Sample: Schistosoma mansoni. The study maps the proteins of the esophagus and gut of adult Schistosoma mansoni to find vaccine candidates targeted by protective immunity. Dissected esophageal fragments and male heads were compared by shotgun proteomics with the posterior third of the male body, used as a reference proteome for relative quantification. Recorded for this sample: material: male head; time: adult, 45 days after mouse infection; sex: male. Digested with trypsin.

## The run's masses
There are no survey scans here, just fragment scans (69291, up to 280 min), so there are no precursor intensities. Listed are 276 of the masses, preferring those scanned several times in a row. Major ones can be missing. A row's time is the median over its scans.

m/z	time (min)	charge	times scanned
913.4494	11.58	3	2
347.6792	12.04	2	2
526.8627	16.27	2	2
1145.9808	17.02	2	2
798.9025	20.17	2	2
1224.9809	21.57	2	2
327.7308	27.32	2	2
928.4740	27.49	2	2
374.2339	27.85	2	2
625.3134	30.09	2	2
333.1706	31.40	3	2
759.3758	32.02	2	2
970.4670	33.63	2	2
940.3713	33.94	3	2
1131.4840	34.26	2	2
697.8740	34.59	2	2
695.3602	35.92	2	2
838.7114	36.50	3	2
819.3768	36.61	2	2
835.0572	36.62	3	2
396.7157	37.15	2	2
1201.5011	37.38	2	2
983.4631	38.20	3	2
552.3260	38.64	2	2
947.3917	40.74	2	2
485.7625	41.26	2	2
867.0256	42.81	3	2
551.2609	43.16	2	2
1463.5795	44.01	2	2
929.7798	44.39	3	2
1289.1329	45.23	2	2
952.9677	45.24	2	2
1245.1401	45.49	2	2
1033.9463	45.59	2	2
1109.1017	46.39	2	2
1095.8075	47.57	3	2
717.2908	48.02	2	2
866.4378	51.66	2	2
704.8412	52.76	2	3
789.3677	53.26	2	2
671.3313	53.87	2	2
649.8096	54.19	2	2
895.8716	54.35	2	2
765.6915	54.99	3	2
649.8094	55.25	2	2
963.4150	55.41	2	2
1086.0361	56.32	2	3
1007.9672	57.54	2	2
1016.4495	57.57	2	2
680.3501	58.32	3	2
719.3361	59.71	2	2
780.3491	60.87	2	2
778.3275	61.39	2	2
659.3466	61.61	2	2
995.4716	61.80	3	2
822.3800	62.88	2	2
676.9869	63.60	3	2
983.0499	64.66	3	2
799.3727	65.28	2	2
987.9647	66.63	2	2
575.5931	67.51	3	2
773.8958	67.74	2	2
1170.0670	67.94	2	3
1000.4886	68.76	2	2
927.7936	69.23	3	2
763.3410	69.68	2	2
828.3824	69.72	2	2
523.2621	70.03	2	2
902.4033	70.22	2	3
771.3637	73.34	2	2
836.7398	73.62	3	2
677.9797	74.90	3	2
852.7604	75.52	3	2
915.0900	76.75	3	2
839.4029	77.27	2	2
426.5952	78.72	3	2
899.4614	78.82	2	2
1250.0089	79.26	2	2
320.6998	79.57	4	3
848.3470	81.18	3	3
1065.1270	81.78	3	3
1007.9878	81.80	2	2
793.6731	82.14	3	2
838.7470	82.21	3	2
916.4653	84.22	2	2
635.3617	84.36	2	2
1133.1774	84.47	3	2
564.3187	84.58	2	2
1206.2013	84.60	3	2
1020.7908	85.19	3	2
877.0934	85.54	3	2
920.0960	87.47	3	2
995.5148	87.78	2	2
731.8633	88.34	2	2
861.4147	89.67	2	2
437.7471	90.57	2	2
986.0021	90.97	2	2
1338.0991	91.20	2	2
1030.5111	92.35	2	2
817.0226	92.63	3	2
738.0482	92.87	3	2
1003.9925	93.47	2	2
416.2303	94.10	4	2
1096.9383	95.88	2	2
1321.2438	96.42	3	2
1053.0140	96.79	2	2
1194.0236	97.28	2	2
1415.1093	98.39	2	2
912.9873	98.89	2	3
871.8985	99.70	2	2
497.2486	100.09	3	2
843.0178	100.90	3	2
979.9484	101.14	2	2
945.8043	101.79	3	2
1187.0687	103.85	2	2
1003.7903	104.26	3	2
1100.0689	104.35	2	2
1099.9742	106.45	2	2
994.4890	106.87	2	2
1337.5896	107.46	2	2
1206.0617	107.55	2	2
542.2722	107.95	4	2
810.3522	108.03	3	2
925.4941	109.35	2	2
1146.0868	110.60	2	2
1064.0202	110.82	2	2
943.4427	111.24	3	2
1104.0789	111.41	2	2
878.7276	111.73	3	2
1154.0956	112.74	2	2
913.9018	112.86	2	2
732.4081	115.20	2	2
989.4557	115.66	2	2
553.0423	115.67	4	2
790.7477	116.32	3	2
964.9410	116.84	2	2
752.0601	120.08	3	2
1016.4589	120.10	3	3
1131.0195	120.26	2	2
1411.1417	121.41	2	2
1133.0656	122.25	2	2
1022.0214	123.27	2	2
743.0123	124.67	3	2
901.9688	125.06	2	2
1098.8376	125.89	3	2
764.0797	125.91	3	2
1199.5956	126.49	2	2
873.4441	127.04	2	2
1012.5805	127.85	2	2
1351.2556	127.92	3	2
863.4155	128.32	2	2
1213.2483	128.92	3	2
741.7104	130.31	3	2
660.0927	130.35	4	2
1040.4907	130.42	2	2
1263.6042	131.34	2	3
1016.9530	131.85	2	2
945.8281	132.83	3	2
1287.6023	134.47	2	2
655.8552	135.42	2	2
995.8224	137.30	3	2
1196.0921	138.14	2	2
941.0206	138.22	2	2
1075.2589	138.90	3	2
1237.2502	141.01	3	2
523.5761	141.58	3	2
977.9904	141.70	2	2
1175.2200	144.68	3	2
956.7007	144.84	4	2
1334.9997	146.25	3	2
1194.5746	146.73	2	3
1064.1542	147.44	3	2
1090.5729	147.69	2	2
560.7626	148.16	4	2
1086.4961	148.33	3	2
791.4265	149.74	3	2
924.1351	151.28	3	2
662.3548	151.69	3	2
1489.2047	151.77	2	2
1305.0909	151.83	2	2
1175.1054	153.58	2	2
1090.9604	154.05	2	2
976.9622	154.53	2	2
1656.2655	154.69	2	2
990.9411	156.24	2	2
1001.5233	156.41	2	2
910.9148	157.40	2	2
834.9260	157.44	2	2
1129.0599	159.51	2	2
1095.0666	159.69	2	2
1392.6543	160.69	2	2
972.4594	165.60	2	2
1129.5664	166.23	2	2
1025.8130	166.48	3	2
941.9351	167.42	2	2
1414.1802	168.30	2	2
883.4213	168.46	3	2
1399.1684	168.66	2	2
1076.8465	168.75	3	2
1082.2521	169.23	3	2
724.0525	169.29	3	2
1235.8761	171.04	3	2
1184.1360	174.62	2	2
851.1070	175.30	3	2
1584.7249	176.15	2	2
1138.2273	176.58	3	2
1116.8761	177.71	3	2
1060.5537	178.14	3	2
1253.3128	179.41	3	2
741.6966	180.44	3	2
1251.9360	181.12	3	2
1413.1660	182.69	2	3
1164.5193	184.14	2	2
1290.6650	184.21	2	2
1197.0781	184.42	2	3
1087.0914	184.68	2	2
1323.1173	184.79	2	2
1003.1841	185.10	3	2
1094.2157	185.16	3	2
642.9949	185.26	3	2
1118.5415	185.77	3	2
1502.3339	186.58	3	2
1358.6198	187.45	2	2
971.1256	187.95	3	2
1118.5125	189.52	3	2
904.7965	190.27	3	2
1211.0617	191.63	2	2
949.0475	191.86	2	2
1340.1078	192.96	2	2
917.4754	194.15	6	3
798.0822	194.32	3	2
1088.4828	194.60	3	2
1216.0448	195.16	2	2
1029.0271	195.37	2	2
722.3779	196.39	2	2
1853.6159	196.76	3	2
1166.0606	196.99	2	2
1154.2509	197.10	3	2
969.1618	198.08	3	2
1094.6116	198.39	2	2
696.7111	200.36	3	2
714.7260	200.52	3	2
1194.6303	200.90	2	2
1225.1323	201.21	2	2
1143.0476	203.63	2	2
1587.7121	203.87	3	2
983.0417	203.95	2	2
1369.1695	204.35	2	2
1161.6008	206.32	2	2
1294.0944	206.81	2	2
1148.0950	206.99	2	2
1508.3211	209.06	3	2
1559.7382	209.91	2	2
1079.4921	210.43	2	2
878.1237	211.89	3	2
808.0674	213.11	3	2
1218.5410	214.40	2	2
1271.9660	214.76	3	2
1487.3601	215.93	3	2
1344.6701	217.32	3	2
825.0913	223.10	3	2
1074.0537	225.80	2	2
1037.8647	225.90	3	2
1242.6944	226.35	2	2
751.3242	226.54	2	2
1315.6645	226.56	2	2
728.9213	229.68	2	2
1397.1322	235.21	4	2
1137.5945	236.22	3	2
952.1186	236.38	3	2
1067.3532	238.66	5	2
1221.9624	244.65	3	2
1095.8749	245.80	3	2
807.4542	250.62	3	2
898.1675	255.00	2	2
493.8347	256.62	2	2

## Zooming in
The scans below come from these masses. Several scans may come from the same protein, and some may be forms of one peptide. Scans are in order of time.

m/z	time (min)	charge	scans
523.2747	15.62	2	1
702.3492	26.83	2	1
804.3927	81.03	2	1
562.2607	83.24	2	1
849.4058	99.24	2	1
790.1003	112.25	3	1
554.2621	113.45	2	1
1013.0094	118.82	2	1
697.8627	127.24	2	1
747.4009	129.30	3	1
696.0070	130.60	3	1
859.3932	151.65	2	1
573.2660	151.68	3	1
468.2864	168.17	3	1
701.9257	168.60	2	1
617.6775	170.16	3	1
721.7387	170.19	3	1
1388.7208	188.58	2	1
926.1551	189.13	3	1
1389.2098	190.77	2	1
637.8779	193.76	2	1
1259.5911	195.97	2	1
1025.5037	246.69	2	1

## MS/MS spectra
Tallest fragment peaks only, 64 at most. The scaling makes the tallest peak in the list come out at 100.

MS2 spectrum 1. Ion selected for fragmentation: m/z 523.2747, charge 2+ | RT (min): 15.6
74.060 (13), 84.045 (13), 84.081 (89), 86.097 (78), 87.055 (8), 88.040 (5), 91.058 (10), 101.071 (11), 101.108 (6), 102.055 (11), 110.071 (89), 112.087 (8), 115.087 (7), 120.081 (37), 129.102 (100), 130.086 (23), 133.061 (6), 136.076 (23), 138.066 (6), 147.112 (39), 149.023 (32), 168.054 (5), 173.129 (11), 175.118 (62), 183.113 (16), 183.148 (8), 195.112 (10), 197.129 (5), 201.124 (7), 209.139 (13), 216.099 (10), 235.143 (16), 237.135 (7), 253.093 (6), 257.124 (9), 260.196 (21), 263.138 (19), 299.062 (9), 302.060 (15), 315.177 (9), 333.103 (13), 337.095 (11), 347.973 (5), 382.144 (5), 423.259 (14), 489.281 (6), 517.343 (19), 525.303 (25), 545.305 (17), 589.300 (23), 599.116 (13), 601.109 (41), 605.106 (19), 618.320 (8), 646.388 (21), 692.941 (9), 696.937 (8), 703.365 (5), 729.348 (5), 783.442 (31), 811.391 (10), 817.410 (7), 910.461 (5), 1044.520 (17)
Sequence: FDHETLKR
How sure: 85%
Protein: NudC domain-containing protein 1 (A0A3Q0KD39)
Annotation:
imm T	74.060
imm E-H2O	84.045
imm K-NH3	84.081
imm L/I	86.097
imm D	88.040
imm K	101.108
imm E	102.055
imm H	110.071
imm R-NH3	112.087
imm F	120.081
y1	175.118
b3-H2O	382.144
y4	517.343
y5	646.388
y6	783.442

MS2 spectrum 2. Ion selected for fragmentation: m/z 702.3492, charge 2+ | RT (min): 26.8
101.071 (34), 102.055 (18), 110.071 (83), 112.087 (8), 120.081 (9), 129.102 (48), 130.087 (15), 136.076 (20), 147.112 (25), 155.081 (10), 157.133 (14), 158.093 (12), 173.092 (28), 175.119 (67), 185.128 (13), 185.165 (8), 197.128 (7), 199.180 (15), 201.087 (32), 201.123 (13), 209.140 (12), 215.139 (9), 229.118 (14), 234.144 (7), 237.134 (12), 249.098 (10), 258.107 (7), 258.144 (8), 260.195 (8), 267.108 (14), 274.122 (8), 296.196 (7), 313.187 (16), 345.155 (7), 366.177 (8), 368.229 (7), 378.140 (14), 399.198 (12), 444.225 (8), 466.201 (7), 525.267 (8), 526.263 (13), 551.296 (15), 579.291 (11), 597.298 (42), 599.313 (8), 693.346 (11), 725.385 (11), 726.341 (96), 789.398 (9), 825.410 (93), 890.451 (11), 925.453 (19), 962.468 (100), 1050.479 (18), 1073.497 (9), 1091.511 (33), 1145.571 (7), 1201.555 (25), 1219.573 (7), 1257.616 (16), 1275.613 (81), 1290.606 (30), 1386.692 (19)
Sequence: IAQEHVEATSYR
How sure: 99%
Protein: Ubiquinone biosynthesis O-methyltransferase, mitochondrial (G4VGT4)
Annotation:
imm Q	101.071
imm E	102.055
imm H	110.071
imm R-NH3	112.087
imm Y	136.076
internal-AT-H2O	155.081
a2	157.133
y1-NH3	158.093
internal-AT	173.092
y1	175.119
b2	185.128
internal-EA	201.087
internal-VE-CO	201.123
internal-HV-CO	209.140
internal-VE	229.118
internal-HV	237.134
internal-EH-H2O	249.098
internal-QE	258.107
internal-EH	267.108
b3	313.187
internal-EHV	366.177
internal-AQEH	466.201
y4	526.263
a5	551.296
b5	579.291
y5	597.298
p-H2O^2	693.346
y6	726.341
y7	825.410
y8	962.468
y9-H2O	1073.497
y9	1091.511
y10-H2O	1201.555
y10	1219.573
y11	1290.606

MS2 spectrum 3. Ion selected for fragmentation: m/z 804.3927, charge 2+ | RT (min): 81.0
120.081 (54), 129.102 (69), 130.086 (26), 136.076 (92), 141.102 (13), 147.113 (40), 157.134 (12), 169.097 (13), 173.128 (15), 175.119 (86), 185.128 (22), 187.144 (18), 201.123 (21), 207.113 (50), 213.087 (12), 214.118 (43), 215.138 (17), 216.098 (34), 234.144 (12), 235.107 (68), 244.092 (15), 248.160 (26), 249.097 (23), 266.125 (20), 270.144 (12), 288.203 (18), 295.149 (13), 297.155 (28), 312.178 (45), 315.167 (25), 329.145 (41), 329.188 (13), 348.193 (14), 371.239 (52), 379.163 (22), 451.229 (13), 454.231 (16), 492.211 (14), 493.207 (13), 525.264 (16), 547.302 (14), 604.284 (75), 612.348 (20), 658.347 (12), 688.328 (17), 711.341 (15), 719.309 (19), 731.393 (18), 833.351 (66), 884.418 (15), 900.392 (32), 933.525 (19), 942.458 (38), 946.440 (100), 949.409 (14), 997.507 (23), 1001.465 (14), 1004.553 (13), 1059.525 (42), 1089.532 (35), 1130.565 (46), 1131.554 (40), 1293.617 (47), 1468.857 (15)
Sequence: VSQYALLNDYEHR
How sure: 99%
Protein: Putative ectonucleotide pyrophosphatase/phosphodiesterase (G4VRB5)
Annotation:
imm Y	136.076
b2-H2O	169.097
y1	175.119
y2-NH3	295.149
b3-H2O	297.155
y2	312.178
b3	315.167
internal-YAL	348.193
internal-SQY	379.163
y4	604.284
y11^2	711.341
y5	719.309
y6	833.351
y7	946.440
y8	1059.525
y9	1130.565
y10	1293.617

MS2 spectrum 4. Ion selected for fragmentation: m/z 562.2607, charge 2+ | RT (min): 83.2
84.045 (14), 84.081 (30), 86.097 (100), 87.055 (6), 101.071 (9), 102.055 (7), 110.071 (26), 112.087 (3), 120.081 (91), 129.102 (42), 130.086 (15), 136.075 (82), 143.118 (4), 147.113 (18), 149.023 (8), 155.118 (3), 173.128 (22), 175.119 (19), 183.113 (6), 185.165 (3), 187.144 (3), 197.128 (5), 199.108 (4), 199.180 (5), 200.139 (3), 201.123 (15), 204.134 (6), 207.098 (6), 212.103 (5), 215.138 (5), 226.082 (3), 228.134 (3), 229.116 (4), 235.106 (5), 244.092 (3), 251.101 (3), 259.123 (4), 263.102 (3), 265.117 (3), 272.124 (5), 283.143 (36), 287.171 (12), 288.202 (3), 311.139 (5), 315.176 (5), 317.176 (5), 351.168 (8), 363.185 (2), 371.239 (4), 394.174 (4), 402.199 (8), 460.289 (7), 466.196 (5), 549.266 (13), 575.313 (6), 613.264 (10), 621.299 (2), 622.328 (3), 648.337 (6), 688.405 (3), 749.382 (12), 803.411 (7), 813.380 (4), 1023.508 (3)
Sequence: FYTVFDM(+15.99)GK
How sure: 99%
Protein: Cathepsin D (A01 family) (G4VEV6)
Annotation:
imm K-NH3	84.081
imm F	120.081
y1-H2O	129.102
y1-NH3	130.086
imm Y	136.075
y1	147.113
y2	204.134
a2	283.143
y3-CH4SO	287.171
b2	311.139
y3	351.168
b3-H2O	394.174
y4-CH4SO	402.199
y4	466.196
y5-CH4SO	549.266
y5	613.264
y6-CH4SO	648.337
y7-CH4SO	749.382
y7	813.380

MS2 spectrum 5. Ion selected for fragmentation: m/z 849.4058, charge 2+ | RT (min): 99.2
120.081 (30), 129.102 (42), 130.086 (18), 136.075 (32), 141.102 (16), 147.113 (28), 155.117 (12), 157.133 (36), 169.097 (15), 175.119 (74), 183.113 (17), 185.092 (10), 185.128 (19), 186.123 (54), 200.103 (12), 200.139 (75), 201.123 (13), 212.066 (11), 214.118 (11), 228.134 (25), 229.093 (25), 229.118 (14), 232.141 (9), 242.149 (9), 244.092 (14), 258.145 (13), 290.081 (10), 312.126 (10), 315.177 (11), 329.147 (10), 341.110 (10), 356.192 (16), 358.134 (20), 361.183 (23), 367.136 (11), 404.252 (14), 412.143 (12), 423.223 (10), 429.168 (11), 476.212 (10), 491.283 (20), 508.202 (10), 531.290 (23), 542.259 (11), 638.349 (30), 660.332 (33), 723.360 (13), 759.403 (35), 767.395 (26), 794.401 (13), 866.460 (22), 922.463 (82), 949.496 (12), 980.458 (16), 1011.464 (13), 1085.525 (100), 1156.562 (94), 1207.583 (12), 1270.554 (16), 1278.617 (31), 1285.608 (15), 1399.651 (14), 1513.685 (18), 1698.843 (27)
Sequence: AINNEAYYVEQIDR
How sure: 99%
Protein: procollagen-proline 4-dioxygenase (G4VTC9)
Annotation:
imm Y	136.075
a2	157.133
y1	175.119
b2	185.128
internal-NNE	358.134
y4	531.290
b5	542.259
y5	660.332
y6	759.403
y7	922.463
y8	1085.525
y9	1156.562
y10	1285.608
y11	1399.651
y12	1513.685

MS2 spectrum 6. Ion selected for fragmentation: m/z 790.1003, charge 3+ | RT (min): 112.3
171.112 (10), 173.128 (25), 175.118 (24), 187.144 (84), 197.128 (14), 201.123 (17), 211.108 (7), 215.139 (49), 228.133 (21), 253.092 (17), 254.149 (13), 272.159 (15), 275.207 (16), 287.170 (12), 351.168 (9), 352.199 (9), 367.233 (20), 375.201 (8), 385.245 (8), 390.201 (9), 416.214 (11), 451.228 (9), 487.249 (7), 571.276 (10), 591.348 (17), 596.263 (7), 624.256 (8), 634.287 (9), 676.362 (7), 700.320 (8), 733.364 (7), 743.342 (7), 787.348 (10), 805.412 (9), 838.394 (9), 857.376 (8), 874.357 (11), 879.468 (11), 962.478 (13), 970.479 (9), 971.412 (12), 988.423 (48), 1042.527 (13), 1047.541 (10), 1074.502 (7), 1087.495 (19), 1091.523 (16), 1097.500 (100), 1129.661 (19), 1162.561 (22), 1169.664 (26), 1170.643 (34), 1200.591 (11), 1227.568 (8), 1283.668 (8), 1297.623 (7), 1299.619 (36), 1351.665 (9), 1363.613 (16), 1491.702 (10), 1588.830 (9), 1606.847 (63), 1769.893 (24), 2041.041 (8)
Sequence: TLITGLYPENHGVVGNSLLDKK
How sure: 90%
Protein: Putative ectonucleotide pyrophosphatase/phosphodiesterase (G4VRB5)
Annotation:
a2	187.144
b2-H2O	197.128
b2	215.139
internal-ITG-H2O	254.149
internal-ITG	272.159
y2	275.207
internal-LITG	385.245
internal-PENHGV	634.287
b20^2	1047.541
y11	1129.661
y15-H2O	1588.830
y15	1606.847
y16	1769.893
y19	2041.041
Another precursor seems to contribute: TLHDELEFIEGM(+15.99)K (2+), giving y3 351.168, b3 352.199, b5 596.263, b7 838.394, y11 1363.613

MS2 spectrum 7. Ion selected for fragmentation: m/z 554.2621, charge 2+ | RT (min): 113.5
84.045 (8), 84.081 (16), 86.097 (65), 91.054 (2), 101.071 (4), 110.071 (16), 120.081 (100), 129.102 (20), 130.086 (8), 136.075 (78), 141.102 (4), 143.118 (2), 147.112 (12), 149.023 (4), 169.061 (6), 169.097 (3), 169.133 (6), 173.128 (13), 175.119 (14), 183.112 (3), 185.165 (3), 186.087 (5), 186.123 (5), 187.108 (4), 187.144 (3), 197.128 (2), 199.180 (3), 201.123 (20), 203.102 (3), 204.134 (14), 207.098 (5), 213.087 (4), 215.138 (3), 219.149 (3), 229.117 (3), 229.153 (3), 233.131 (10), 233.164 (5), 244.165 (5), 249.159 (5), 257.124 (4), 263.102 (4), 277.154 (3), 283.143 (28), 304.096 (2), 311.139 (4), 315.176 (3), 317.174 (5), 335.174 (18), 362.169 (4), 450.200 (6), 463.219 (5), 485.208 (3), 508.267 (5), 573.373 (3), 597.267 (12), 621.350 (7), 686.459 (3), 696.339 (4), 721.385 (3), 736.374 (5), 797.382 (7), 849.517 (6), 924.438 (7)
Compared with scan 4, the neutral mass is about 16.00 Da lighter. The peaks in common include scan 4's b2, y1 and y2. Moved by the same mass: scan 4's y3 to 335.174, y4 to 450.200, y5 to 597.267, y7 to 797.382.
Sequence: FYTVFDMGK
How sure: 99%
Protein: Cathepsin D (A01 family) (G4VEV6)
Annotation:
imm K-NH3	84.081
imm F	120.081
y1-H2O	129.102
y1-NH3	130.086
imm Y	136.075
y1	147.112
internal-TV-CO	173.128
internal-TV-H2O	183.112
y2-H2O	186.123
y2-NH3	187.108
internal-TV	201.123
y2	204.134
internal-FD	263.102
a2	283.143
internal-DMG	304.096
b2	311.139
y3	335.174
internal-VFD	362.169
y4	450.200
internal-TVFD	463.219
y5	597.267
y6	696.339
y7	797.382

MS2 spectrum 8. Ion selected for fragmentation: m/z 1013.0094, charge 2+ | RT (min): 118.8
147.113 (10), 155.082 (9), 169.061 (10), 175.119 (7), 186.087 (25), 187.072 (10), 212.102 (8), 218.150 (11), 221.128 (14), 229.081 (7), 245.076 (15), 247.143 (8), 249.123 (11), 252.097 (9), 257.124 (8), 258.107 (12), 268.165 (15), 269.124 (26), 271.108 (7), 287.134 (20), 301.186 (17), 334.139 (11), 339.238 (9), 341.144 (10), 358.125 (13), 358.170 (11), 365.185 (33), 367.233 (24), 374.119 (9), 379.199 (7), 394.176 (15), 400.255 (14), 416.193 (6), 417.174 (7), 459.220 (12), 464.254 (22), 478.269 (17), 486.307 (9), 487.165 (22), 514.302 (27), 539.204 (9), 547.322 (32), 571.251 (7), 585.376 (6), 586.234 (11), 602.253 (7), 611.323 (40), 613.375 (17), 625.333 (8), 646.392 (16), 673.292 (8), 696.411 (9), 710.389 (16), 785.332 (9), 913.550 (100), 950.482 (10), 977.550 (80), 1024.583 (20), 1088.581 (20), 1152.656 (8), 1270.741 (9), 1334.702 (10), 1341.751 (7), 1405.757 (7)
Sequence: GQTFGEATQQPGLVFVM(+15.99)AK
How sure: 99%
Protein: Cathepsin D (A01 family) (G4VEV6)
Annotation:
y1	147.113
b2-NH3	169.061
b2	186.087
y2	218.150
internal-GEA	258.107
internal-PGL	268.165
b3-H2O	269.124
b3	287.134
y3-CH4SO	301.186
internal-FGE	334.139
internal-TQQ	358.170
y3	365.185
internal-PGLV	367.233
internal-FVM(+15.99)	394.176
y4-CH4SO	400.255
b4-H2O	416.193
b4-NH3	417.174
y4	464.254
internal-PGLVF	514.302
y5-CH4SO	547.322
b6-H2O	602.253
y5	611.323
y6-CH4SO	646.392
b7-H2O	673.292
y6	710.389
y9-CH4SO	913.550
y9	977.550
y10-NH3	1088.581
y12	1334.702
y13-CH4SO	1341.751
y13	1405.757

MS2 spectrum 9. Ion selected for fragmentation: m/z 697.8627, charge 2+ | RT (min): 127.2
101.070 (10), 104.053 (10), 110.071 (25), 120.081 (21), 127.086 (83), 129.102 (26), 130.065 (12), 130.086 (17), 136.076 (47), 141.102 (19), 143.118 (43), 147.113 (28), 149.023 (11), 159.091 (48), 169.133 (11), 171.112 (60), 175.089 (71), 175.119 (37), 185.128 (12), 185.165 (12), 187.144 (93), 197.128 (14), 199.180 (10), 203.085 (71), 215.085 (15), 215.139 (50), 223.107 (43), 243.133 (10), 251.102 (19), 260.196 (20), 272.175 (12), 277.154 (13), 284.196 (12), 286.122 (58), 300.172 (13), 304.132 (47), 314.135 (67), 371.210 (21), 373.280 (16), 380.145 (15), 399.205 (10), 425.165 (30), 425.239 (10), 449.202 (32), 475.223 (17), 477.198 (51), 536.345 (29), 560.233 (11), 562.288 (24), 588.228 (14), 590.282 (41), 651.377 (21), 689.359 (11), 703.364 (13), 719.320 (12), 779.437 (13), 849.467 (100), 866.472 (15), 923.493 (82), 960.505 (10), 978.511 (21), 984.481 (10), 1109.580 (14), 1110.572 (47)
Sequence: AMTLEPTDYLLK
How sure: 99%
Protein: Cathepsin D (A01 family) (G4VEV6)
Annotation:
imm M	104.053
y1-H2O	129.102
y1-NH3	130.086
imm Y	136.076
y1	147.113
a2	175.089
b2	203.085
y2	260.196
b3-H2O	286.122
b3	304.132
internal-PTD	314.135
y3	373.280
internal-TDY	380.145
b4-H2O	399.205
y7^2	425.239
internal-MTLE	475.223
internal-PTDY	477.198
y4	536.345
internal-PTDYL	590.282
internal-PTDYLL	703.364
y7	849.467
y8-H2O	960.505
y8	978.511
Another precursor seems to contribute: AVLWGSGAYIISR (2+), giving b2 171.112, y1 175.119, b3 284.196, y5 651.377, y7 779.437, y8 866.472, y9 923.493, y10 1109.580

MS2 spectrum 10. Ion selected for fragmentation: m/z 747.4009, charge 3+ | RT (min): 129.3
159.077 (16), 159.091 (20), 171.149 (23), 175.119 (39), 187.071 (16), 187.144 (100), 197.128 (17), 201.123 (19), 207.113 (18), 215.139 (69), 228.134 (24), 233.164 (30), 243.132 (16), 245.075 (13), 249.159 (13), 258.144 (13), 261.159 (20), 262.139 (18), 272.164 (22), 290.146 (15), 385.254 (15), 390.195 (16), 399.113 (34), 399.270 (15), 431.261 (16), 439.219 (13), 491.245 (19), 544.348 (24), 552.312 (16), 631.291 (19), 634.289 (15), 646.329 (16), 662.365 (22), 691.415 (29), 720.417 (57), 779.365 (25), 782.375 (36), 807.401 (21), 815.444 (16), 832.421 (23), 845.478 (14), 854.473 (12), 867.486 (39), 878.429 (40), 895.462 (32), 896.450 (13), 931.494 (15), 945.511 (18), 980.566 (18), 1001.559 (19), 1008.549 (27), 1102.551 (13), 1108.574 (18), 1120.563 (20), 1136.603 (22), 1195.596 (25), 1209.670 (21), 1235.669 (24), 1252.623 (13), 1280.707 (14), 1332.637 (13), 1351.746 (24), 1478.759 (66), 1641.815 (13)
Relative to scan 6, this peptide measures about 128.10 Da lighter. Shared peaks include that scan's b2. Moved by the same mass: scan 6's y11 to 1001.559 (y10 here), y15 to 1478.759 (y14 here), y16 to 1641.815 (y15 here).
Sequence: TLITGLYPENHGVVGNSLLDK
How sure: 90%
Protein: Putative ectonucleotide pyrophosphatase/phosphodiesterase (G4VRB5)
Annotation:
a2	187.144
b2-H2O	197.128
b2	215.139
y2	262.139
internal-PENHGV	634.289
y8	845.478
y10	1001.559
y14	1478.759
y15	1641.815

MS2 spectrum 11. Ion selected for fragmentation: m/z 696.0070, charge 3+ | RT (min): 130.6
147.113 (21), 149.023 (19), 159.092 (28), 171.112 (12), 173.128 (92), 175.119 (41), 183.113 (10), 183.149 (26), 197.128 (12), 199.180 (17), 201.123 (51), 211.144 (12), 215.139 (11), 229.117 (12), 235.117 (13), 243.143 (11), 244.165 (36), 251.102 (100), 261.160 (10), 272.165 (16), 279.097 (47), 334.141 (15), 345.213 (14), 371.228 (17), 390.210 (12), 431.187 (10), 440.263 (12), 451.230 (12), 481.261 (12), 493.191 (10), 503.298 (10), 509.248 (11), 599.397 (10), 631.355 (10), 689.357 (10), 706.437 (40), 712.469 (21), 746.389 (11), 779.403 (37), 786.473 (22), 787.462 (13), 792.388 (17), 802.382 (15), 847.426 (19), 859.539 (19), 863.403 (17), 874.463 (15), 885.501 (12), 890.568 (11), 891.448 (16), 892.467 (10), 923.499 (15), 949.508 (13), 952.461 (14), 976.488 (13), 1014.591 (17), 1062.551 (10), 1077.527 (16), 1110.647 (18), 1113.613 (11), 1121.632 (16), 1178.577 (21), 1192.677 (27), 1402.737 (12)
Sequence: SAWLPHSMSEITDQISQR
How sure: 90%
Protein: procollagen-proline 4-dioxygenase (G4VTC9)
Annotation:
imm W	159.092
y1	175.119
y4-H2O^2	243.143
y3	390.210
y4	503.298
y5	631.355
y6	746.389
y7	847.426
Another precursor seems to contribute: SIADFFLINKPK (2+), giving y1 147.113, b2 201.123, y2 244.165, y6 712.469, y7 859.539, y9 1121.632, y10 1192.677

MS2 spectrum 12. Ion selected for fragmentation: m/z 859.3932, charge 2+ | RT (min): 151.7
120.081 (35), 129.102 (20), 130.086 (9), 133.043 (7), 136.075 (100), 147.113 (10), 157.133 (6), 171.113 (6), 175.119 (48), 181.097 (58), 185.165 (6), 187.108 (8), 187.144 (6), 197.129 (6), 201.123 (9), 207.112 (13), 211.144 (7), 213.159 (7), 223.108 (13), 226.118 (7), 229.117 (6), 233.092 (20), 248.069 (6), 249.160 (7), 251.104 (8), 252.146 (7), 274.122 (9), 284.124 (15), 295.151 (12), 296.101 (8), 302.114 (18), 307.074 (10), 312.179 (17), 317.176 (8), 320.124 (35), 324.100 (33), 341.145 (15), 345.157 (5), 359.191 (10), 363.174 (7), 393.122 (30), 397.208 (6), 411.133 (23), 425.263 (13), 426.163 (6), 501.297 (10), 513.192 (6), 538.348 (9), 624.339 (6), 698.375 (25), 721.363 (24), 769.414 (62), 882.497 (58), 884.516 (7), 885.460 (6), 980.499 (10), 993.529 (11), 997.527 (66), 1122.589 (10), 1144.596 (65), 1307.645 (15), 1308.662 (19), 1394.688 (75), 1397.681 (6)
Sequence: YC(+57.02)SYFDIAC(+57.02)LLHR
How sure: 99%
Protein: Cathepsin D (A01 family) (G4VEV6)
Annotation:
imm F	120.081
imm C(cam)	133.043
imm Y	136.075
y1	175.119
internal-DI-CO	201.123
internal-SY-CO	223.108
internal-DI	229.117
internal-SY-H2O	233.092
internal-C(+57.02)S	248.069
internal-SY	251.104
internal-C(+57.02)L	274.122
y2-NH3	295.151
a2	296.101
y2	312.179
b2	324.100
internal-IAC(+57.02)	345.157
b3-H2O	393.122
b3	411.133
y3	425.263
internal-YFD	426.163
y4	538.348
y5	698.375
y6	769.414
y7	882.497
y8-NH3	980.499
y8	997.527
y9	1144.596
y10	1307.645
y11	1394.688

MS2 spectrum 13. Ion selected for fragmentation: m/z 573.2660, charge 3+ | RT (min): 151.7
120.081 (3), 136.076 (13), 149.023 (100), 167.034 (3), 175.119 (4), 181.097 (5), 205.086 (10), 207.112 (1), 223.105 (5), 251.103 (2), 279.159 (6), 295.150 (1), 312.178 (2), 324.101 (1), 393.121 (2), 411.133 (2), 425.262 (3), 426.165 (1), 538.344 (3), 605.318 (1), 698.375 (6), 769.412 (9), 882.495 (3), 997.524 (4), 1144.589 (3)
Same neutral mass as scan 12, at another charge and at about the same time. Recurring here: that scan's y2, y3, y4, y5, y6, y7, y8 and y9.
Sequence: YC(+57.02)SYFDIAC(+57.02)LLHR
How sure: 99%
Protein: Cathepsin D (A01 family) (G4VEV6)
Annotation:
imm F	120.081
imm Y	136.076
y1	175.119
y2-NH3	295.150
y2	312.178
b2	324.101
b3-H2O	393.121
b3	411.133
y3	425.262
internal-YFD	426.165
y4	538.344
y5	698.375
y6	769.412
y7	882.495
y8	997.524
y9	1144.589

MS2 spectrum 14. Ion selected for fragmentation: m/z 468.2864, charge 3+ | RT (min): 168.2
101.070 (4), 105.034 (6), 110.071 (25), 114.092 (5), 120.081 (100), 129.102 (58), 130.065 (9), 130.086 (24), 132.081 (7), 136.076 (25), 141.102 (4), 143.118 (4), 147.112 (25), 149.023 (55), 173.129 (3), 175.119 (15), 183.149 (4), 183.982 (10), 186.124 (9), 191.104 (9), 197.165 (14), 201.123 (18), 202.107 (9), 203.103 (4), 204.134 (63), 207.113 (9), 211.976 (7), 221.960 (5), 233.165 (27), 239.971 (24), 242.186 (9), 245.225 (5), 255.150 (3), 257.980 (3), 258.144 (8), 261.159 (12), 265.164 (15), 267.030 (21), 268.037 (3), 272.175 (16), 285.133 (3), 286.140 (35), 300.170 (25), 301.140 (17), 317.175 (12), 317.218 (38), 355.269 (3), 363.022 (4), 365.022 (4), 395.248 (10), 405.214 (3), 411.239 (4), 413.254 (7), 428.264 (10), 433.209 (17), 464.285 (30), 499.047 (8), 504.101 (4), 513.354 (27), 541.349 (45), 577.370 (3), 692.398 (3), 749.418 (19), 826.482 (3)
Sequence: KLWILGDIFIGK
How sure: 99%
Protein: Cathepsin D (A01 family) (G4VEV6)
Annotation:
imm F	120.081
y1-H2O	129.102
y1-NH3	130.086
y1	147.112
y2-H2O	186.124
y2	204.134
b2	242.186
internal-LGD	286.140
y3	317.218
b3-NH3	411.239
internal-LWI	413.254
b3	428.264
internal-GDIF	433.209
y4	464.285
a4	513.354
b4	541.349
y5	577.370
y6	692.398
y7	749.418
b7	826.482

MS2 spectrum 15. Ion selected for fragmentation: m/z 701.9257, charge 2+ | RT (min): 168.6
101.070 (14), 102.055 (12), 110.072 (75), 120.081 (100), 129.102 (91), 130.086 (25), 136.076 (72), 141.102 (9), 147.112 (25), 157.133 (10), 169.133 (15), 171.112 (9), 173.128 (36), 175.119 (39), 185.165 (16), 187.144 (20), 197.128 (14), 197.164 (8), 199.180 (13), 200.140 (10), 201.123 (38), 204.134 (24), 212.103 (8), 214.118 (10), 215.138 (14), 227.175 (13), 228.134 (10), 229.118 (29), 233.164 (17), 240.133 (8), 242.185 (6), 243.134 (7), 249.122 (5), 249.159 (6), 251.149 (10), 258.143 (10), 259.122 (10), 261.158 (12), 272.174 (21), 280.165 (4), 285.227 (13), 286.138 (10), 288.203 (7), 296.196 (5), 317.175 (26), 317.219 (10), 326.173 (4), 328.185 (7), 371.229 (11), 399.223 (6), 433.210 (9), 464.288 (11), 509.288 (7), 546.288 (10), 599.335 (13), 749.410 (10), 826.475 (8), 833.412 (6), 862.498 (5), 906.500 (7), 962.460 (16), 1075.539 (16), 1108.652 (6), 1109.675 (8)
Same neutral mass as scan 14, at another charge and at about the same time. Recurring here: that scan's b2, b7, y1, y2, y3, y4 and y7.
Sequence: KLWILGDIFIGK
How sure: 99%
Protein: Cathepsin D (A01 family) (G4VEV6)
Annotation:
imm F	120.081
y1-H2O	129.102
y1-NH3	130.086
y1	147.112
y2	204.134
b2	242.185
internal-LGD	286.138
y3	317.219
internal-ILGD	399.223
internal-GDIF	433.210
y4	464.288
y7	749.410
b7	826.475
y8	862.498

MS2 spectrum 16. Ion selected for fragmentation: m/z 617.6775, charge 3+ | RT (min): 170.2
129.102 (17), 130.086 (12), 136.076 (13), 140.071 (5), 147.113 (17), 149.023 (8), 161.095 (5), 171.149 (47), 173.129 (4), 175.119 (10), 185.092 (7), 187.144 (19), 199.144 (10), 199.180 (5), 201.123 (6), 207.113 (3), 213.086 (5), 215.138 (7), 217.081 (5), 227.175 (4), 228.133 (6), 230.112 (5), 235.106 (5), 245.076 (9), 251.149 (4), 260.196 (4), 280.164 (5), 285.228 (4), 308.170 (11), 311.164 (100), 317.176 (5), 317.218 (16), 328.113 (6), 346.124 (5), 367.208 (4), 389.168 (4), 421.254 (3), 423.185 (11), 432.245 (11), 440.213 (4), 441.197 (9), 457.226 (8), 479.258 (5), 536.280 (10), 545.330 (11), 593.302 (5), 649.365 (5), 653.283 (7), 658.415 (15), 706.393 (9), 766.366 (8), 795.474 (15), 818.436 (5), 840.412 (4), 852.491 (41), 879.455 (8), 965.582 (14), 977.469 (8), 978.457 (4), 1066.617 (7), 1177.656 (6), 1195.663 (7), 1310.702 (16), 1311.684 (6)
Sequence: VVQTLDETLGHLLDGIK
How sure: 99%
Protein: Putative ectonucleotide pyrophosphatase/phosphodiesterase (G4VRB5)
Annotation:
y1-H2O	129.102
y1-NH3	130.086
y1	147.113
a2	171.149
b2	199.144
y2	260.196
internal-LGH	308.170
y3	317.218
internal-DET-H2O	328.113
internal-DET	346.124
internal-LGHL	421.254
y4	432.245
internal-HLLD	479.258
y5	545.330
y6	658.415
y7	795.474
y15-NH3^2	818.436
y8	852.491
y9	965.582
y10	1066.617
y11-H2O	1177.656
y11	1195.663
y12	1310.702

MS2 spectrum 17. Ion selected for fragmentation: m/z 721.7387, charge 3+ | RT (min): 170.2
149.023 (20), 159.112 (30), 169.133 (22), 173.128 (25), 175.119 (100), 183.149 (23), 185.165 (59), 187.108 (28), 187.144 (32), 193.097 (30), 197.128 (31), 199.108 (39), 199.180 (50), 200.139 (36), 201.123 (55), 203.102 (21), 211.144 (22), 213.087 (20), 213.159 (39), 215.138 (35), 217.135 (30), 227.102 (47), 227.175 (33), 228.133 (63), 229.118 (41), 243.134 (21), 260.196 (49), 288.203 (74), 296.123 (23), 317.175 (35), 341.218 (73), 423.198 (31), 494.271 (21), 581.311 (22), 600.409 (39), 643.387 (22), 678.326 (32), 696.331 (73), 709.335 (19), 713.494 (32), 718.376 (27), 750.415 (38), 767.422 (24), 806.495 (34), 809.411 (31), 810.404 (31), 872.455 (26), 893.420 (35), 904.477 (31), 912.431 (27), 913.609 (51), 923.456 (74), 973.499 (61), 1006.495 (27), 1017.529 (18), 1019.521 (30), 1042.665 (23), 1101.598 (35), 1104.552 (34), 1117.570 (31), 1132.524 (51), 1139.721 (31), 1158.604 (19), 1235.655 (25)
Sequence: ITAAHSDLNTPESLLNLIIK
How sure: 99%
Protein: non-specific serine/threonine protein kinase (A0A5K4EZE5)
Annotation:
y3^2	187.144
b2-H2O	197.128
b2	215.138
y2	260.196
internal-LLN	341.218
b5	494.271
b6	581.311
y5	600.409
b7-H2O	678.326
b7	696.331
y6	713.494
b8	809.411
y8	913.609
b9	923.456
b10-H2O	1006.495
y9	1042.665
y10	1139.721

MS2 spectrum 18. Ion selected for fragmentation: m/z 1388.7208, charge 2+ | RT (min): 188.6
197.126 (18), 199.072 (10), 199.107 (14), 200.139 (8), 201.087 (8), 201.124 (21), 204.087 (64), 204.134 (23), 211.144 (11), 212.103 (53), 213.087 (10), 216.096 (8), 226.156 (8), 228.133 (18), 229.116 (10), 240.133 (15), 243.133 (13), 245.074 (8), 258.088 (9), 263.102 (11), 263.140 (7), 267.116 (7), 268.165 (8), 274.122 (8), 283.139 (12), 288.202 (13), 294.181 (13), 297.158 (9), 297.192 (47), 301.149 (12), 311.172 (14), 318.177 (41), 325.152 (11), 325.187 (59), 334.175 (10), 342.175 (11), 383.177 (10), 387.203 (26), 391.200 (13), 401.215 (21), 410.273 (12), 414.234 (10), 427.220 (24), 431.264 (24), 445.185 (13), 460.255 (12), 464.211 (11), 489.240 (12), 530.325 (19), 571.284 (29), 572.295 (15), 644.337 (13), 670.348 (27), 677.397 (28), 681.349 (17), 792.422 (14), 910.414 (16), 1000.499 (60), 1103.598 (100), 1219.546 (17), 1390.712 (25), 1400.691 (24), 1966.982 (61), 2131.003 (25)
Sequence: LPGGIYTVSC(+57.02)GNINNLPTIDFVINGK
How sure: 90%
Protein: Cathepsin D (A01 family) (G4VEV6)
Annotation:
y2	204.134
b2	211.144
internal-PGG	212.103
internal-GGI	228.133
b3	268.165
a4	297.192
y3-NH3	301.149
y3	318.177
b4	325.187
internal-GIY	334.175
internal-NIN	342.175
internal-GGIY	391.200
y4-NH3	414.234
internal-PTID	427.220
y4	431.264
internal-C(+57.02)GNI	445.185
y5	530.325
y6	677.397
y7	792.422
y10	1103.598
b19-H2O	1966.982

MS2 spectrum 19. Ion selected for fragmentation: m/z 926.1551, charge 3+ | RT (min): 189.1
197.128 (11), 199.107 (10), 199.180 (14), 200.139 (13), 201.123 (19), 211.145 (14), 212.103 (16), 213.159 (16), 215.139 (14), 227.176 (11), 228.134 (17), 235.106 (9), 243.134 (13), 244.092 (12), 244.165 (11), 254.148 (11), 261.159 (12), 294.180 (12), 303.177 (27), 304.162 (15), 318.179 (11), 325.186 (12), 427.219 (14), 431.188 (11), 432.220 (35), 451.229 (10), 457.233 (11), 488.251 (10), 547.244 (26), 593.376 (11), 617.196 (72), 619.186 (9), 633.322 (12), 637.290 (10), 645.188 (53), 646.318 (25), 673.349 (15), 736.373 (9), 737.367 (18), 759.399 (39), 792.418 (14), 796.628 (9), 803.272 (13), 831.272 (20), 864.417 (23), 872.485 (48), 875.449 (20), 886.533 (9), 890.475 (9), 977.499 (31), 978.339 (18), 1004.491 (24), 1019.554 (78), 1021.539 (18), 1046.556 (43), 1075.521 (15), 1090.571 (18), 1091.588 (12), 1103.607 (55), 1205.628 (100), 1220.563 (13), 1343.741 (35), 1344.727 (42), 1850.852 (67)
Same neutral mass as scan 18, in a different charge state. Shared peaks include scan 18's b2, b4, y3, y7 and y10.
Sequence: LPGGIYTVSC(+57.02)GNINNLPTIDFVINGK
How sure: 60%
Protein: Cathepsin D (A01 family) (G4VEV6), if the peptide is right
Annotation:
b2	211.145
y3	318.179
b4	325.186
y7	792.418
y10	1103.607

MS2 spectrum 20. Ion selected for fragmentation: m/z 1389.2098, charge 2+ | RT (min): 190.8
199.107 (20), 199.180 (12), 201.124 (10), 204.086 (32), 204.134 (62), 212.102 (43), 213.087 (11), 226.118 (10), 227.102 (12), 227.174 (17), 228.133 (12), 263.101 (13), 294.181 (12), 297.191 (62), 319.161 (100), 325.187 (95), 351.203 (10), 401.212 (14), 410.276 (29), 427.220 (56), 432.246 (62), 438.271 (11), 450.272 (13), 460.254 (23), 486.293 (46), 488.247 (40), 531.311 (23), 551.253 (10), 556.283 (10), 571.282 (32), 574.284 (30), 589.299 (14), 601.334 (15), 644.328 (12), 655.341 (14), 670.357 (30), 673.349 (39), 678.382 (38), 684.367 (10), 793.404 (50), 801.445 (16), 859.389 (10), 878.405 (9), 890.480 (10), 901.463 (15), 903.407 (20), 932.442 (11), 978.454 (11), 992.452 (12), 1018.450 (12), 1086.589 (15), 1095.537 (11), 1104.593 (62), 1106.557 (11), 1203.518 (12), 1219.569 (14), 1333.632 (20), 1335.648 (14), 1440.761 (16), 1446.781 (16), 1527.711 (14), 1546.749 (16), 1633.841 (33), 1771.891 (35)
Against scan 18, the neutral mass is about 0.98 Da heavier. The peaks in common include scan 18's b4 and y2. Moved by the same mass: scan 18's y3 to 319.161, y4 to 432.246, y5 to 531.311, y6 to 678.382, y7 to 793.404.
Sequence: LPGGIYTVSC(+57.02)GNINNLPTIDFVIN(+0.98)GK
How sure: 90%
Protein: Cathepsin D (A01 family) (G4VEV6)
Annotation:
y2	204.134
internal-PGG	212.102
internal-GGI	228.133
a4	297.191
y3	319.161
b4	325.187
a5	410.276
internal-PTID	427.220
y4	432.246
b5	438.271
internal-PGGIY	488.247
y5	531.311
internal-PTIDF	574.284
internal-PGGIYT	589.299
b6	601.334
y6	678.382
b7-H2O	684.367
y7	793.404
b8	801.445
y10-H2O	1086.589
y10	1104.593
b12	1219.569

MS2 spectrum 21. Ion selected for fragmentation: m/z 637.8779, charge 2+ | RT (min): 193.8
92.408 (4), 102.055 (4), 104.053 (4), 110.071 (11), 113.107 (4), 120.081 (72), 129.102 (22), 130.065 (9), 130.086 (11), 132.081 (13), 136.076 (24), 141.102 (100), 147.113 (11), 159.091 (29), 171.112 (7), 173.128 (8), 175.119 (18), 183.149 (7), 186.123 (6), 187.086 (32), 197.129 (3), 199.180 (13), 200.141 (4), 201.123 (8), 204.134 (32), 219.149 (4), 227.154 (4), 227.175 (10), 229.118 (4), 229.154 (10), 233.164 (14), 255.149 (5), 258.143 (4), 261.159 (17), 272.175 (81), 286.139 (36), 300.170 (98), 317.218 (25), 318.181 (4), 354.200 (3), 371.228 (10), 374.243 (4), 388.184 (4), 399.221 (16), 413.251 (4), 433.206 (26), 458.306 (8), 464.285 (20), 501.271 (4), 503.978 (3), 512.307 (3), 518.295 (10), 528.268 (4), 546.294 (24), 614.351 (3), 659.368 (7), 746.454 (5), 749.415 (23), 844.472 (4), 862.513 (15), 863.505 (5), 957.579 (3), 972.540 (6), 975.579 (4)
Against scan 15, this peptide measures about 128.10 Da lighter. The peaks in common include that scan's y1, y2, y3, y4 and y7.
Sequence: LWILGDIFIGK
How sure: 99%
Protein: Cathepsin D (A01 family) (G4VEV6)
Annotation:
imm F	120.081
y1-H2O	129.102
y1-NH3	130.086
y1	147.113
imm W	159.091
internal-LG	171.112
y2-H2O	186.123
internal-IL-CO	199.180
internal-DI-CO	201.123
y2	204.134
internal-IL	227.175
internal-DI	229.118
internal-IF-CO	233.164
internal-IF	261.159
a2	272.175
internal-LGD	286.139
b2	300.170
y3	317.218
internal-FIG	318.181
internal-IFI	374.243
internal-ILGD	399.221
b3	413.251
internal-GDIF	433.206
y4	464.285
y7	749.415
y9-H2O	957.579
y9	975.579

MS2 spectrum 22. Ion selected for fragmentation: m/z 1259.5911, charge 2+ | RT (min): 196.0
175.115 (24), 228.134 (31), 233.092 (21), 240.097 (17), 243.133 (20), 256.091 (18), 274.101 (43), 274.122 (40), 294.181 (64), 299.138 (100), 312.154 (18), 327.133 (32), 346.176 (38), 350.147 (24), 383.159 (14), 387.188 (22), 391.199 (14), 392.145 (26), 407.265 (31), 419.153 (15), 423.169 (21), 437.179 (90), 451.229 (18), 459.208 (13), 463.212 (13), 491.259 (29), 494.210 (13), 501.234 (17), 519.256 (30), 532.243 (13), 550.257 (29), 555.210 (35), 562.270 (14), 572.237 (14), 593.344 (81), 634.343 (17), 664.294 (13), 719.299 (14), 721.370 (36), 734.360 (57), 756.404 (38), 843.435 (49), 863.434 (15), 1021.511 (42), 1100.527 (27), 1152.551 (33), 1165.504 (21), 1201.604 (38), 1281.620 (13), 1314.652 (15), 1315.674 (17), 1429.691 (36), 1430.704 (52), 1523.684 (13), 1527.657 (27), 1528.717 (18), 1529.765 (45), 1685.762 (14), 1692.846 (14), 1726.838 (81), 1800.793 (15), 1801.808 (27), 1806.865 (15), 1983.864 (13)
Sequence: YYSGEINYVDLTEQSYWLFK
How sure: 99%
Protein: Cathepsin D (A01 family) (G4VEV6)
Annotation:
internal-SGE-H2O	256.091
internal-SGE	274.101
y2	294.181
a2	299.138
b2	327.133
internal-SGEI	387.188
internal-INY	391.199
y3	407.265
internal-SYW	437.179
internal-DLTE	459.208
y4	593.344
y5	756.404
y6	843.435
y8	1100.527
y9	1201.604
y10	1314.652
y11	1429.691
y11 M+1	1430.704

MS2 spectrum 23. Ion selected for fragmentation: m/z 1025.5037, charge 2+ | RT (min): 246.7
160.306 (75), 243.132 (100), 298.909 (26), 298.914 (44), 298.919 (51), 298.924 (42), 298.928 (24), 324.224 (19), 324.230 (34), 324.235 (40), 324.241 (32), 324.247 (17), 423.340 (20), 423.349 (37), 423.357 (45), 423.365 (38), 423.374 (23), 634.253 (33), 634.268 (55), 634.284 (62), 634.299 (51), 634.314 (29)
Sequence: unassigned

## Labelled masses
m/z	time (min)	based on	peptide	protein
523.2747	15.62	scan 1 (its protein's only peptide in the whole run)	FDHETLKR	NudC domain-containing protein 1 (A0A3Q0KD39) (rests on one peptide)
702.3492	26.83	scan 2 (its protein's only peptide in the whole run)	IAQEHVEATSYR	Ubiquinone biosynthesis O-methyltransferase, mitochondrial (G4VGT4) (rests on one peptide)
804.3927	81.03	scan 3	VSQYALLNDYEHR	Putative ectonucleotide pyrophosphatase/phosphodiesterase (G4VRB5)
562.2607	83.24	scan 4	FYTVFDM(+15.99)GK	Cathepsin D (A01 family) (G4VEV6)
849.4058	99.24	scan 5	AINNEAYYVEQIDR	procollagen-proline 4-dioxygenase (G4VTC9)
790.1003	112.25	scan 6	TLITGLYPENHGVVGNSLLDKK	Putative ectonucleotide pyrophosphatase/phosphodiesterase (G4VRB5)
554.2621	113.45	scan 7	FYTVFDMGK	Cathepsin D (A01 family) (G4VEV6)
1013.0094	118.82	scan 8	GQTFGEATQQPGLVFVM(+15.99)AK	Cathepsin D (A01 family) (G4VEV6)
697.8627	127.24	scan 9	AMTLEPTDYLLK	Cathepsin D (A01 family) (G4VEV6)
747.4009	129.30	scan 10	TLITGLYPENHGVVGNSLLDK	Putative ectonucleotide pyrophosphatase/phosphodiesterase (G4VRB5)
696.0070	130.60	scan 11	SAWLPHSMSEITDQISQR	procollagen-proline 4-dioxygenase (G4VTC9)
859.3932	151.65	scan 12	YC(+57.02)SYFDIAC(+57.02)LLHR	Cathepsin D (A01 family) (G4VEV6)
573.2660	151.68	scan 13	YC(+57.02)SYFDIAC(+57.02)LLHR	Cathepsin D (A01 family) (G4VEV6)
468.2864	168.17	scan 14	KLWILGDIFIGK	Cathepsin D (A01 family) (G4VEV6)
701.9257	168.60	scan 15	KLWILGDIFIGK	Cathepsin D (A01 family) (G4VEV6)
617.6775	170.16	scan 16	VVQTLDETLGHLLDGIK	Putative ectonucleotide pyrophosphatase/phosphodiesterase (G4VRB5)
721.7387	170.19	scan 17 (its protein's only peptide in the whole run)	ITAAHSDLNTPESLLNLIIK	non-specific serine/threonine protein kinase (A0A5K4EZE5) (rests on one peptide)
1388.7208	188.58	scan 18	LPGGIYTVSC(+57.02)GNINNLPTIDFVINGK	Cathepsin D (A01 family) (G4VEV6)
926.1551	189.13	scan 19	LPGGIYTVSC(+57.02)GNINNLPTIDFVINGK (uncertain)	Cathepsin D (A01 family) (G4VEV6), if the peptide is right
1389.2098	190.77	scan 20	LPGGIYTVSC(+57.02)GNINNLPTIDFVIN(+0.98)GK	Cathepsin D (A01 family) (G4VEV6)
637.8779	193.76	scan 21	LWILGDIFIGK	Cathepsin D (A01 family) (G4VEV6)
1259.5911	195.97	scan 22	YYSGEINYVDLTEQSYWLFK	Cathepsin D (A01 family) (G4VEV6)
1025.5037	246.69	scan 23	unknown	-

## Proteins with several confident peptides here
- Scans 3, 6, 10 and 16: 4 peptides of Putative ectonucleotide pyrophosphatase/phosphodiesterase (G4VRB5). These scans cover residues 138-159, 218-230 and 278-294 of its 547 residues.
- Scans 4, 7, 8, 9, 12, 13, 14, 15, 18, 20, 21 and 22: 8 peptides of Cathepsin D (A01 family) (G4VEV6). These scans cover residues 96-108, 152-170, 230-249, 295-332 and 354-374 of its 428 residues. Scan 19 may belong here too.
- Scans 5 and 11: 2 peptides of procollagen-proline 4-dioxygenase (G4VTC9). These scans cover residues 299-312 and 427-444 of its 584 residues.